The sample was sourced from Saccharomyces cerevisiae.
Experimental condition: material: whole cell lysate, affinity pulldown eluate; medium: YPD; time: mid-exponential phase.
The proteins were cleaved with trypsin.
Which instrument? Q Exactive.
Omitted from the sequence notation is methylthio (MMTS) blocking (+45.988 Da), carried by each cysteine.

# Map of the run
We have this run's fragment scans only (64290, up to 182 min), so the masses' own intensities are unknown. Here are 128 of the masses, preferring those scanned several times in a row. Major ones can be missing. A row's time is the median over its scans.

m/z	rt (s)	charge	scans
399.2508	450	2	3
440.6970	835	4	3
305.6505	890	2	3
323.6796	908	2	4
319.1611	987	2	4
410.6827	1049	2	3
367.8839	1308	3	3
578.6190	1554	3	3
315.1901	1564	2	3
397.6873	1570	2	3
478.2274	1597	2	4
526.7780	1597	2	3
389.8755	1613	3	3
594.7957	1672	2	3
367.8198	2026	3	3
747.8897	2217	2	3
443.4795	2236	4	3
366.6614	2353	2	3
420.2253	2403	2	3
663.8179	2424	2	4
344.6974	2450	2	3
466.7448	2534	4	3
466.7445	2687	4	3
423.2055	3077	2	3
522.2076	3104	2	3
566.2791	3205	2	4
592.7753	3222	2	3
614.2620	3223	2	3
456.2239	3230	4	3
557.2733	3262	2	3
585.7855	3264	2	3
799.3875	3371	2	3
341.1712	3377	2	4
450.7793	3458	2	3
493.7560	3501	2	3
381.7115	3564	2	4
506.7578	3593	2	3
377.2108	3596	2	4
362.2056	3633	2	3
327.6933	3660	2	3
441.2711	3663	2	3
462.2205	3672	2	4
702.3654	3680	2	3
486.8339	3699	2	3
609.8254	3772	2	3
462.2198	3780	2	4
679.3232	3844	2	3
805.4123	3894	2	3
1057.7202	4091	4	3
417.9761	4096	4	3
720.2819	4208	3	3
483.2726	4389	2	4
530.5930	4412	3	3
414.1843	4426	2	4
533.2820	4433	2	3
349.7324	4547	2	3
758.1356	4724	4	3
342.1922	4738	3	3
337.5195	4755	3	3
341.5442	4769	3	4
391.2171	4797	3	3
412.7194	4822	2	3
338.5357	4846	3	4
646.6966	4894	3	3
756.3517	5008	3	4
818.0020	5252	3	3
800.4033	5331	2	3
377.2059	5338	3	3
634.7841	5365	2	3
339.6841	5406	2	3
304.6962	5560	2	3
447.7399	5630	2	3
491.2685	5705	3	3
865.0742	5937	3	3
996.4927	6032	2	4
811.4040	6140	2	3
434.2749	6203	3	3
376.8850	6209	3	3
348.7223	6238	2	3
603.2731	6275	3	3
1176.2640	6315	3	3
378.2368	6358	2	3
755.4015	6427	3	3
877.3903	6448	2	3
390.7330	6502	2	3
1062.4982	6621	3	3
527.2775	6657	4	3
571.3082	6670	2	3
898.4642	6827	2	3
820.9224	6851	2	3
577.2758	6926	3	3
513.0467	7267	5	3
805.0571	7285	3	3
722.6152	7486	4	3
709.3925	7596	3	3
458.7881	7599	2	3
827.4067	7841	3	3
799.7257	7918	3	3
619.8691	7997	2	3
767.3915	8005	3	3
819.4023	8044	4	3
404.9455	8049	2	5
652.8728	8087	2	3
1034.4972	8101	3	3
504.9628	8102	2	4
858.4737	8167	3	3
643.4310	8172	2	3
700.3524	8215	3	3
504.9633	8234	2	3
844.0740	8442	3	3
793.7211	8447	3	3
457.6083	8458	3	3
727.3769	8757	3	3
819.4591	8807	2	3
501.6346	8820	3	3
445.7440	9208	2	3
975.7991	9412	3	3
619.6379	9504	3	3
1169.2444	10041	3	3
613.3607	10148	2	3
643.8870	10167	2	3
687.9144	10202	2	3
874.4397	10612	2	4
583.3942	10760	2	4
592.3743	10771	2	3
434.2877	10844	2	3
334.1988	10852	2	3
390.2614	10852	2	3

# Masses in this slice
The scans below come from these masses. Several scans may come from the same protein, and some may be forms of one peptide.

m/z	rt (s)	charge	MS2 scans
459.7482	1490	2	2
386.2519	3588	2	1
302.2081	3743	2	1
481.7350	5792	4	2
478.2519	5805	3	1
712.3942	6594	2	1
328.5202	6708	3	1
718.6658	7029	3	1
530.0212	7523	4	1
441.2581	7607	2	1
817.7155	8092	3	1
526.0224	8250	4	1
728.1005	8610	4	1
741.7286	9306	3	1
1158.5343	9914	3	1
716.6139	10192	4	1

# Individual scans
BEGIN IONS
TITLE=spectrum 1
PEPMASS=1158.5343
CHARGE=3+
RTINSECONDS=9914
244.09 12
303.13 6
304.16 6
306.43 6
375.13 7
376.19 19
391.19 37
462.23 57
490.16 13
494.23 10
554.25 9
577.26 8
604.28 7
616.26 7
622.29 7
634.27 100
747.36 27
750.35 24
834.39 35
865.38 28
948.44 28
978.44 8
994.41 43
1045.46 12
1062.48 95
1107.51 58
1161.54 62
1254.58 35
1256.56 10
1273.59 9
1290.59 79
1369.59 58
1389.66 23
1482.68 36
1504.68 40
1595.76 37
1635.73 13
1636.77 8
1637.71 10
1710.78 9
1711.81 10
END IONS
Ions assigned:
* 634.27 = y6
* 1062.48 = y10
* 1290.59 = y12
* 1161.54 = y11
* 1107.51 = b9
* 1369.59 = b11
* 462.23 = y4
* 994.41 = b8
* 1504.68 = y14
* 391.19 = y3
* 1595.76 = b13
* 1482.68 = b12
* 834.39 = y8
* 1254.58 = b10
* 948.44 = y9
* 865.38 = b7
* 747.36 = y7
* 750.35 = b6
* 1389.66 = y13
* 376.19 = int. LFD
* 1635.73 = y15
* 490.16 = int. DQMD
* 1045.46 = y10-NH3
* 244.09 = int. QD
* 494.23 = b4
* 554.25 = b9++
* 1710.78 = b14
* 577.26 = y5
* 375.13 = int. DQM
* 622.29 = b5
* 604.28 = b5-H2O
* 304.16 = y2
* 303.13 = b5-NH3++
Proposed sequence: HVEQQQDELFDLLDQMDVEVNNSIGDASER - almost certain
From: t-SNARE VTI1 (VTI1, Q04338)

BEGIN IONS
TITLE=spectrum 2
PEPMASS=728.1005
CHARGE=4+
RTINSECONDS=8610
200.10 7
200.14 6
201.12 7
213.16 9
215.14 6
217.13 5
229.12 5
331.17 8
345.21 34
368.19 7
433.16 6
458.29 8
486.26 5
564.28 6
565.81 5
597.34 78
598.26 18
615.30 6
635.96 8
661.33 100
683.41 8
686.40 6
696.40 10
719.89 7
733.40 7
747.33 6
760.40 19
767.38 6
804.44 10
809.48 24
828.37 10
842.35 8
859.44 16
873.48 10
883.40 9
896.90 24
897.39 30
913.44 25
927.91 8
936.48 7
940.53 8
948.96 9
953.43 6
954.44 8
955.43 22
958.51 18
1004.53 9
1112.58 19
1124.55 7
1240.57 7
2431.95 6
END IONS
Ions assigned:
* 661.33 = y5
* 597.34 = y5-CH4SO
* 809.48 = y7-CH4SO
* 896.90 = b14++
* 955.43 = b8
* 760.40 = y6
* 598.26 = b14+++
* 696.40 = y6-CH4SO
* 873.48 = y7
* 828.37 = b13++
* 1004.53 = y8
* 842.35 = b7
* 940.53 = y8-CH4SO
* 331.17 = y5++
* 635.96 = b15+++
* 1240.57 = b10
* 953.43 = b15++
* 564.28 = y4
Proposed sequence: TM(+15.99)NHNDLIWVHDYHLMLVPEM(+15.99)LR - highly likely
From: Alpha,alpha-trehalose-phosphate synthase [UDP-forming] 56 kDa subunit (TPS1, Q00764)

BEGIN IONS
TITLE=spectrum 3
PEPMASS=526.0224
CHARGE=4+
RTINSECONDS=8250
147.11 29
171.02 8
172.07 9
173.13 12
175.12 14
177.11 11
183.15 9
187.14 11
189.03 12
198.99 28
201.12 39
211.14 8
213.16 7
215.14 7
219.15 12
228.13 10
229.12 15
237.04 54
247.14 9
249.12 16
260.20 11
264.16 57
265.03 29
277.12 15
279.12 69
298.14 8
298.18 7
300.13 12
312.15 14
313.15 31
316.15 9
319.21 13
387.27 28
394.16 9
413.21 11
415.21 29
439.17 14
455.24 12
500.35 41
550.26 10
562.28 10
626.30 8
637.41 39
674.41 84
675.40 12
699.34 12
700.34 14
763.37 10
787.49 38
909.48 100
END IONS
Ions assigned:
* 909.48 = y7
* 147.11 = y1
* 415.21 = y3
* 700.34 = b7-H2O
* 455.24 = y7++
* 699.34 = y5
* 300.13 = int. NGQ
* 413.21 = b4
* 228.13 = b2
* 763.37 = int. PIHFMH
* 562.28 = y4
Proposed sequence: INGQFGTVEFVPIHFMHK - highly likely
From: Alpha,alpha-trehalose-phosphate synthase [UDP-forming] 56 kDa subunit (TPS1, Q00764)

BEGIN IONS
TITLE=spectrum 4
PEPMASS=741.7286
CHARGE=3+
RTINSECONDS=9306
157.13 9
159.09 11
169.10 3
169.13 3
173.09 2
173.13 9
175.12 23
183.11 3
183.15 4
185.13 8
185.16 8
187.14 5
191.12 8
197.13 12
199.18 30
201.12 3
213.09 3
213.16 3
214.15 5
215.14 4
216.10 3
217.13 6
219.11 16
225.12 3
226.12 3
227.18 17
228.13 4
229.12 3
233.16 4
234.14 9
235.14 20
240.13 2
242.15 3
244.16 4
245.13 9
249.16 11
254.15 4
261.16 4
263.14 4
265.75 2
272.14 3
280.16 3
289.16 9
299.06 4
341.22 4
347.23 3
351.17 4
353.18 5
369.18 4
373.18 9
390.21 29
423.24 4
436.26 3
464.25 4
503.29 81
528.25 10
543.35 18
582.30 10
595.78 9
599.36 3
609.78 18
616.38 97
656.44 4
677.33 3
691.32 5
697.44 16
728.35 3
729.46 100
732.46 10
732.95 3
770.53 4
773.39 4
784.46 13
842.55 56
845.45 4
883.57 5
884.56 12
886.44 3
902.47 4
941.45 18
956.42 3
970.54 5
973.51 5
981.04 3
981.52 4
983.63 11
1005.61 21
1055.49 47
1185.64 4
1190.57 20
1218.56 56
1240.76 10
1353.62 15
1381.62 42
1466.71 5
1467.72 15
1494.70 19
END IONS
Ions assigned:
* 729.46 = y6
* 616.38 = y5
* 503.29 = y4
* 1218.56 = b9
* 842.55 = y7
* 1055.49 = b8
* 1381.62 = b10
* 199.18 = int. II-CO
* 390.21 = y3
* 175.12 = y1
* 1005.61 = y8
* 1190.57 = a9
* 235.14 = a2
* 1494.70 = b11
* 609.78 = b9++
* 941.45 = b7
* 227.18 = int. II
* 1353.62 = a10
* 197.13 = int. IT-H2O
* 528.25 = b8++
* 582.30 = b4
* 245.13 = b2-H2O
* 373.18 = y3-NH3
* 289.16 = y2
* 1466.71 = a11
* 187.14 = int. IT-CO
* 691.32 = b10++
* 263.14 = b2
* 215.14 = int. IT
* 599.36 = y5-NH3
* 216.10 = int. TN
* 272.14 = y2-NH3
Proposed sequence: YVYRPFDNYYIILITNR - highly likely
From: Coatomer subunit delta (RET2, P43621)

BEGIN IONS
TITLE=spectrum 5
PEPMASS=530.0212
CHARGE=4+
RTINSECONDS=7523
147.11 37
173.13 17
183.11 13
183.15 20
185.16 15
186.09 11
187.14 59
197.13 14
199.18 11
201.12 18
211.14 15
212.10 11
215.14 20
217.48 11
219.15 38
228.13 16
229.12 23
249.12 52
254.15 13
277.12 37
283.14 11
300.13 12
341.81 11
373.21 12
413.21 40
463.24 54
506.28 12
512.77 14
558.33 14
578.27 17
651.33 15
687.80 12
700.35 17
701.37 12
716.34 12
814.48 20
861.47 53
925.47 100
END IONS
Against scan 3, the neutral mass is about 16.00 Da heavier. The peaks in common include that scan's b2, b4 and y1. Shifted by that mass, divided by the ion's charge: scan 3's y4 to 578.27, y7 to 925.47, y7++ to 463.24.
Ions assigned:
* 925.47 = y7
* 463.24 = y7++
* 861.47 = y7-CH4SO
* 413.21 = b4
* 147.11 = y1
* 578.27 = y4
* 700.35 = b7-H2O
* 228.13 = b2
* 651.33 = y5-CH4SO
* 512.77 = y8++
* 300.13 = int. NGQ
Proposed sequence: INGQFGTVEFVPIHFM(+15.99)HK - highly likely
From: Alpha,alpha-trehalose-phosphate synthase [UDP-forming] 56 kDa subunit (TPS1, Q00764)

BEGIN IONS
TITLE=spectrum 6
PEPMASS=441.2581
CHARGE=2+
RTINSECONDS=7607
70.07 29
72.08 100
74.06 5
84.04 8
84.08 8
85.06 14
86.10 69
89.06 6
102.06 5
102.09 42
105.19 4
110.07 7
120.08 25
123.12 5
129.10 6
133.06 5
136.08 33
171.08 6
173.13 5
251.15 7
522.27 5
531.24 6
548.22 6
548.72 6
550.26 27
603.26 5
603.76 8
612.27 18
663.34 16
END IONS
Ions assigned: none
Proposed sequence: not identified

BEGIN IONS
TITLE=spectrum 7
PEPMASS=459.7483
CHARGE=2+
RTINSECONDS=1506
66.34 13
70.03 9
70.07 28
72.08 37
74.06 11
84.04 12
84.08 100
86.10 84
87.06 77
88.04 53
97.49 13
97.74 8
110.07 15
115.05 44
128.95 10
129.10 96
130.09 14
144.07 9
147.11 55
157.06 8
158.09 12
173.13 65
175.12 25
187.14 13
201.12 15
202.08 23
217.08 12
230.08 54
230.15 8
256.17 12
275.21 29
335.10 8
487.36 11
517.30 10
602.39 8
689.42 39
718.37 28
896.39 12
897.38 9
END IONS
Ions assigned:
* 84.08 = imm. K-NH3
* 129.10 = y1-H2O
* 86.10 = imm. L/I
* 87.06 = a1
* 147.11 = y1
* 230.08 = b2
* 88.04 = imm. D
* 689.42 = y6
* 72.08 = imm. V
* 275.21 = y2
* 202.08 = a2
* 130.09 = y1-NH3
* 487.36 = y4
* 602.39 = y5
Proposed sequence: NDSDLVKK - almost certain
From: Ceramide synthase LAC1 (LAC1, P28496)

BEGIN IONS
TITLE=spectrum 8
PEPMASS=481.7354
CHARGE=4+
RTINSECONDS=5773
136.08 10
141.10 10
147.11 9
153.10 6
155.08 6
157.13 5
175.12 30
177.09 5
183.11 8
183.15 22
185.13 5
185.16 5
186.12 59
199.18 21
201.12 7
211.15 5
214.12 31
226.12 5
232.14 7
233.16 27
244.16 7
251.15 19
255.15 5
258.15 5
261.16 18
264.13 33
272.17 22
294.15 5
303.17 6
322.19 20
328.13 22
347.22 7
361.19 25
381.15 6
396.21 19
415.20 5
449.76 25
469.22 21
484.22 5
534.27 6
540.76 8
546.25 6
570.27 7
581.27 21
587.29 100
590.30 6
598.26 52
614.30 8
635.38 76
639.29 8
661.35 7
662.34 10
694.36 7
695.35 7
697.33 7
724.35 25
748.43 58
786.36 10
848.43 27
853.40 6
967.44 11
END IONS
Ions assigned:
* 587.29 = y4
* 598.26 = b5
* 175.12 = y1
* 724.35 = y5
* 361.19 = y2
* 469.22 = b4
* 322.19 = b3
* 251.15 = b2
* 967.44 = y7
* 614.30 = y9++
* 540.76 = y8++
* 697.33 = b6
* 570.27 = y4-NH3
* 381.15 = int. NEH
* 534.27 = b5-CH4SO
* 853.40 = y6
* 484.22 = y7++
* 294.15 = y4++
Proposed sequence: LHAM(+15.99)EVFLNEHPEWR - almost certain
From: Alpha,alpha-trehalose-phosphate synthase [UDP-forming] 56 kDa subunit (TPS1, Q00764)

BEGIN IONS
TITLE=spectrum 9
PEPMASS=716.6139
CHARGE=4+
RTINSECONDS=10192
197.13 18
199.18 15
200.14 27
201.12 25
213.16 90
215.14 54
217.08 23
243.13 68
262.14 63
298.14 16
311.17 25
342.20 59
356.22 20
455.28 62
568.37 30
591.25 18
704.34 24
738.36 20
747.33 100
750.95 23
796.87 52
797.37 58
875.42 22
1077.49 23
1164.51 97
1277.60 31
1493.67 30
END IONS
Ions assigned:
* 1164.51 = y10
* 213.16 = b2
* 243.13 = int. LE
* 262.14 = y2
* 455.28 = b4
* 342.20 = b3
* 797.37 = y14++ iso1
* 215.14 = int. LE-CO
* 796.87 = y14++
* 1277.60 = y11
* 568.37 = b5
* 1493.67 = y13
* 201.12 = int. LS
* 1077.49 = y9
* 217.08 = int. SE
* 875.42 = y7
* 738.36 = y6
* 356.22 = int. LEL
Proposed sequence: VLELLSNFQNLVSEISSDHTFVEDK - almost certain
From: Coatomer subunit delta (RET2, P43621)

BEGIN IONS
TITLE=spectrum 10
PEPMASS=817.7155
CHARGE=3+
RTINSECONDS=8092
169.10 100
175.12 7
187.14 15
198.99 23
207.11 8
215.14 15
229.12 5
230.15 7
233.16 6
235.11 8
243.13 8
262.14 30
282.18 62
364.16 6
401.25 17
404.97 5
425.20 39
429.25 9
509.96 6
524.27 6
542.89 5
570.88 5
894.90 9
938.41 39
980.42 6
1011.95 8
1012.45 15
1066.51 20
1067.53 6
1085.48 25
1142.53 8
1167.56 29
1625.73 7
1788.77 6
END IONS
Ions assigned:
* 169.10 = b2
* 282.18 = b3
* 425.20 = y3
* 938.41 = y8
* 262.14 = y2
* 1167.56 = y10
* 1085.48 = y18++
* 1066.51 = y9
* 401.25 = a4
* 187.14 = int. IT-CO
* 215.14 = int. IT
* 1012.45 = y17++ iso1
* 429.25 = b4
* 894.90 = y15++
* 207.11 = int. FS-CO
* 1011.95 = y17++
* 235.11 = int. FS
* 230.15 = int. TK
* 1625.73 = y14
* 1788.77 = y15
* 524.27 = y4
* 229.12 = int. DI
Proposed sequence: PALFSFYDDDITKNEGNVYDK - almost certain
From: Protein NSG1 (NSG1, P38837)

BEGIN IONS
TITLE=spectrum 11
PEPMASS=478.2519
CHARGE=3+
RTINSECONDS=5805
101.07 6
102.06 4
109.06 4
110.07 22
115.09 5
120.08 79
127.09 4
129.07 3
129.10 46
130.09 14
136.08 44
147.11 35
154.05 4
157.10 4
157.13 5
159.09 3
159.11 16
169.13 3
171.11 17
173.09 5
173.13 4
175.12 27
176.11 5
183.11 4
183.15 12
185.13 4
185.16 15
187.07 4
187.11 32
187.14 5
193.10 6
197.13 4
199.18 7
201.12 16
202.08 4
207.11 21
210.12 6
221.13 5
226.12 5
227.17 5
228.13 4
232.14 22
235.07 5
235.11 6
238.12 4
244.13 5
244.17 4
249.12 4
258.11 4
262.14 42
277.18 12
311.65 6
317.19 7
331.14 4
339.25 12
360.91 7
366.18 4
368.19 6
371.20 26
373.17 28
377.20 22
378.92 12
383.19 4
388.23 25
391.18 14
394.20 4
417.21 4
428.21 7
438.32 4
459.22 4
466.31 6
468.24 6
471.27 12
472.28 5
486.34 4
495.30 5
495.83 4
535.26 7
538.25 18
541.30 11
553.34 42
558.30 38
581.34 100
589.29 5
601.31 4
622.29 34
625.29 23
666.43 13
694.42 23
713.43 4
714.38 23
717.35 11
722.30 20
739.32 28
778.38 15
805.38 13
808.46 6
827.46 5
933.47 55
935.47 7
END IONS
Ions assigned:
* 581.34 = b5
* 120.08 = imm. F
* 129.10 = y1-H2O
* 262.14 = y2
* 553.34 = a5
* 147.11 = y1
* 187.11 = a2
* 739.32 = y6
* 373.17 = y3-H2O
* 371.20 = b3
* 694.42 = b6
* 625.29 = y5
* 722.30 = y6-NH3
* 538.25 = y4
* 391.18 = y3
* 130.09 = y1-NH3
* 666.43 = a6
* 808.46 = b7
* 466.31 = int. VRPI
* 226.12 = b4-NH3++
* 244.13 = y2-H2O
* 601.31 = y10-NH3++
* 102.06 = imm. E
Proposed sequence: DVRPILNSFEDK - almost certain
From: Mitochondrial import inner membrane translocase subunit TIM50 (TIM50, Q02776)

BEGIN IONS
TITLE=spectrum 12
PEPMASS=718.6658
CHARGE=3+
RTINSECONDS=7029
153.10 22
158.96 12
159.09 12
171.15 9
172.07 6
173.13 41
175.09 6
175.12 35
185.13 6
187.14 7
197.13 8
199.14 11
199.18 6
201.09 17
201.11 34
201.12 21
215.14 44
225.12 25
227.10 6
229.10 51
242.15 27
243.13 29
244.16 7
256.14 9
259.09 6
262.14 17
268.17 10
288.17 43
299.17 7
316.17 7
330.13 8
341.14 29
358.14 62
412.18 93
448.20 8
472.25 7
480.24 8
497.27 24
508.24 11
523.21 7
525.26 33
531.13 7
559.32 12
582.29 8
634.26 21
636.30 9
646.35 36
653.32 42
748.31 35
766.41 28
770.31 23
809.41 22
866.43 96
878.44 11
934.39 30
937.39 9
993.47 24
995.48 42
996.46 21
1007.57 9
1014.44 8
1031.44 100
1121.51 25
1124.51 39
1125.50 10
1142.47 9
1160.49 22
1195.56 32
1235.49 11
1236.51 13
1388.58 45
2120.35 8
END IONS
Ions assigned:
* 1031.44 = y9
* 412.18 = int. PENA
* 358.14 = int. PME
* 1388.58 = y12
* 653.32 = b6
* 748.31 = y7
* 525.26 = int. PENAI
* 934.39 = y8
* 341.14 = int. PEN
* 766.41 = b7
* 242.15 = b2
* 225.12 = b2-NH3
* 1160.49 = y10
* 634.26 = y6
* 262.14 = y2
* 159.09 = imm. W
* 1142.47 = y10-H2O
* 636.30 = b6-NH3
* 582.29 = b5
* 448.20 = y4
* 299.17 = int. NAI
Proposed sequence: LQPENAIPMEPWNGEADDK - almost certain
From: Mitochondrial import inner membrane translocase subunit TIM50 (TIM50, Q02776)

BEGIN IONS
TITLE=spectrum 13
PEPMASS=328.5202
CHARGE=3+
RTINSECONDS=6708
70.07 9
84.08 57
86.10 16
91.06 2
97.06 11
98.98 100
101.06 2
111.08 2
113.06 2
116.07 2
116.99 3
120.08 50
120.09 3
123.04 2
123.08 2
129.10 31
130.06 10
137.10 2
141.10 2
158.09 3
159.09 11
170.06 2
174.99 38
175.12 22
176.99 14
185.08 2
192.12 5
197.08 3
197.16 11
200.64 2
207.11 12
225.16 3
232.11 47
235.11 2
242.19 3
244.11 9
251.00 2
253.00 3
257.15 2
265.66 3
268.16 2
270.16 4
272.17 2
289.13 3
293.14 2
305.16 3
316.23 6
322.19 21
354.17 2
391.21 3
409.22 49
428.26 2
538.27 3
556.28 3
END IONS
Ions assigned:
* 84.08 = imm. K-NH3
* 120.08 = imm. F
* 409.22 = y3
* 175.12 = y1
* 322.19 = y2
* 86.10 = imm. L/I
* 159.09 = imm. W
* 556.28 = y4
* 158.09 = y1-NH3
* 225.16 = b2-NH3
* 305.16 = y2-NH3
* 242.19 = b2
* 391.21 = y3-H2O
* 538.27 = y4-H2O
* 428.26 = b3
Proposed sequence: KIWFSFR - almost certain
From: Ceramide synthase LAC1 (LAC1, P28496)

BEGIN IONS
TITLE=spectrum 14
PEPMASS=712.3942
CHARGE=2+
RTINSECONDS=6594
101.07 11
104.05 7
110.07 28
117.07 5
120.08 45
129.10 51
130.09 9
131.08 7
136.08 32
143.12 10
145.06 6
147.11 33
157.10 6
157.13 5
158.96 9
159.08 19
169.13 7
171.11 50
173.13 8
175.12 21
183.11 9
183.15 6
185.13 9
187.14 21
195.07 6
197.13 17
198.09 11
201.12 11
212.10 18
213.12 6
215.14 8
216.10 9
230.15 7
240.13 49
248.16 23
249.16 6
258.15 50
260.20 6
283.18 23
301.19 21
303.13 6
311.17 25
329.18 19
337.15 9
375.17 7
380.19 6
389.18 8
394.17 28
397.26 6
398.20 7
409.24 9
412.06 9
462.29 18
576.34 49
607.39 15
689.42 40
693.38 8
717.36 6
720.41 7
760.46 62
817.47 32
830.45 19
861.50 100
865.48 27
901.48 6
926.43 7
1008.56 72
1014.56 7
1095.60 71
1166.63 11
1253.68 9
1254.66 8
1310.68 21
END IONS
Ions assigned:
* 861.50 = y8
* 1008.56 = y9
* 1095.60 = y10
* 760.46 = y7
* 129.10 = y1-H2O
* 171.11 = b2
* 258.15 = b3
* 576.34 = y5
* 240.13 = b3-H2O
* 120.08 = imm. F
* 689.42 = y6
* 147.11 = y1
* 311.17 = b4-H2O
* 248.16 = y2
* 301.19 = a4
* 187.14 = int. TL-CO
* 1310.68 = y13
* 329.18 = b4
* 159.08 = int. SA
* 830.45 = b9-H2O
* 462.29 = y4
* 197.13 = int. TL-H2O
* 1166.63 = y11
* 198.09 = int. NT-H2O
* 143.12 = a2
* 216.10 = int. NT
* 130.09 = y1-NH3
* 185.13 = int. AI
* 1253.68 = y12
* 215.14 = int. TL
* 398.20 = b5-H2O
* 230.15 = a3
* 131.08 = int. SA-CO
* 303.13 = int. GSAS
* 717.36 = b8-H2O
* 145.06 = int. GS
* 157.13 = int. AI-CO
* 117.07 = int. GS-CO
Proposed sequence: LGSASFTAINTLTK - almost certain
From: Protein NSG1 (NSG1, P38837)

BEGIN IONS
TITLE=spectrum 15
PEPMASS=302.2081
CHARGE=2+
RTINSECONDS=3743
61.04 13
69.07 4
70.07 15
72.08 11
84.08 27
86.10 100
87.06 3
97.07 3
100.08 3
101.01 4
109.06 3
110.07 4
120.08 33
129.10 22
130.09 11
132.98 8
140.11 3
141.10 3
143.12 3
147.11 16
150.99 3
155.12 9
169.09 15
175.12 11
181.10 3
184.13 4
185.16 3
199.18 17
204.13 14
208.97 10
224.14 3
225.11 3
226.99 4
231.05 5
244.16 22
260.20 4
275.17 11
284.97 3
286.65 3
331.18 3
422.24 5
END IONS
Ions assigned: none
Proposed sequence: no confident match

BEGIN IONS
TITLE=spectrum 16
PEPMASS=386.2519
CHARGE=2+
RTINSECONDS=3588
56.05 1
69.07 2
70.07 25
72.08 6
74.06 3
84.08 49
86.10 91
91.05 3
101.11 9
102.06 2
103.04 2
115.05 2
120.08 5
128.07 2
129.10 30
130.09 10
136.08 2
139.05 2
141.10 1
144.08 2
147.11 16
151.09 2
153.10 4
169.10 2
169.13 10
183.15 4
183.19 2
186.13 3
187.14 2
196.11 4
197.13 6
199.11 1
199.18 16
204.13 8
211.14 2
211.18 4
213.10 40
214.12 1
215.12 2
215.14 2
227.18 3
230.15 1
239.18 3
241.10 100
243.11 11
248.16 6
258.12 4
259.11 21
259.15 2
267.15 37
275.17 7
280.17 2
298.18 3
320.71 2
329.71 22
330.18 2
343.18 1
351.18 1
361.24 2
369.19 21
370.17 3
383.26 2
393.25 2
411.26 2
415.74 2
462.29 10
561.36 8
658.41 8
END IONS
Ions assigned:
* 86.10 = imm. L/I
* 84.08 = imm. K-NH3
* 129.10 = y1-H2O
* 70.07 = imm. P
* 329.71 = y6++
* 147.11 = y1
* 462.29 = y4
* 130.09 = y1-NH3
* 101.11 = imm. K
* 561.36 = y5
* 658.41 = y6
* 72.08 = imm. V
* 248.16 = y2
* 183.15 = a2
* 298.18 = int. PVT
* 74.06 = imm. T
* 211.14 = b2
* 411.26 = b4
* 361.24 = y3
* 320.71 = y6-H2O++
* 383.26 = a4
* 393.25 = b4-H2O
* 280.17 = int. PVT-H2O
* 230.15 = y2-H2O
Proposed sequence: LPVTITK - almost certain
From: Alpha,alpha-trehalose-phosphate synthase [UDP-forming] 56 kDa subunit (TPS1, Q00764)

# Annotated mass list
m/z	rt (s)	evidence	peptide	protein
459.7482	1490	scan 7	NDSDLVKK	LAC1
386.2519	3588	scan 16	LPVTITK	TPS1
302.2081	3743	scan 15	no label	-
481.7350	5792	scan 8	LHAM(+15.99)EVFLNEHPEWR	TPS1
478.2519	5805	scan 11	DVRPILNSFEDK	TIM50
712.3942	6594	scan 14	LGSASFTAINTLTK	NSG1
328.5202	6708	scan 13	KIWFSFR	LAC1
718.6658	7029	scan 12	LQPENAIPMEPWNGEADDK	TIM50
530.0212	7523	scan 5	INGQFGTVEFVPIHFM(+15.99)HK	TPS1
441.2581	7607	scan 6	no label	-
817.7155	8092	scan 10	PALFSFYDDDITKNEGNVYDK	NSG1
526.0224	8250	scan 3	INGQFGTVEFVPIHFMHK	TPS1
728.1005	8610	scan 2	TM(+15.99)NHNDLIWVHDYHLMLVPEM(+15.99)LR	TPS1
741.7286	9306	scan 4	YVYRPFDNYYIILITNR	RET2
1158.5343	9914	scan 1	HVEQQQDELFDLLDQMDVEVNNSIGDASER	VTI1
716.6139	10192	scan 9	VLELLSNFQNLVSEISSDHTFVEDK	RET2

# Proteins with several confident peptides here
- Scans 2, 3, 5, 8 and 16: 4 peptides of Alpha,alpha-trehalose-phosphate synthase [UDP-forming] 56 kDa subunit (TPS1, Q00764). These scans cover residues 25-31, 145-167, 304-318 and 351-368 of its 495 residues.
- Scans 4 and 9: 2 peptides of Coatomer subunit delta (RET2, P43621). These scans cover residues 29-53 and 57-73 of its 546 residues.
- Scans 7 and 13: 2 peptides of Ceramide synthase LAC1 (LAC1, P28496). These scans cover residues 63-76 of its 418 residues.
- Scans 10 and 14: 2 peptides of Protein NSG1 (NSG1, P38837). These scans cover residues 35-69 of its 291 residues.
- Scans 11 and 12: 2 peptides of Mitochondrial import inner membrane translocase subunit TIM50 (TIM50, Q02776). These scans cover residues 301-319 and 337-348 of its 476 residues.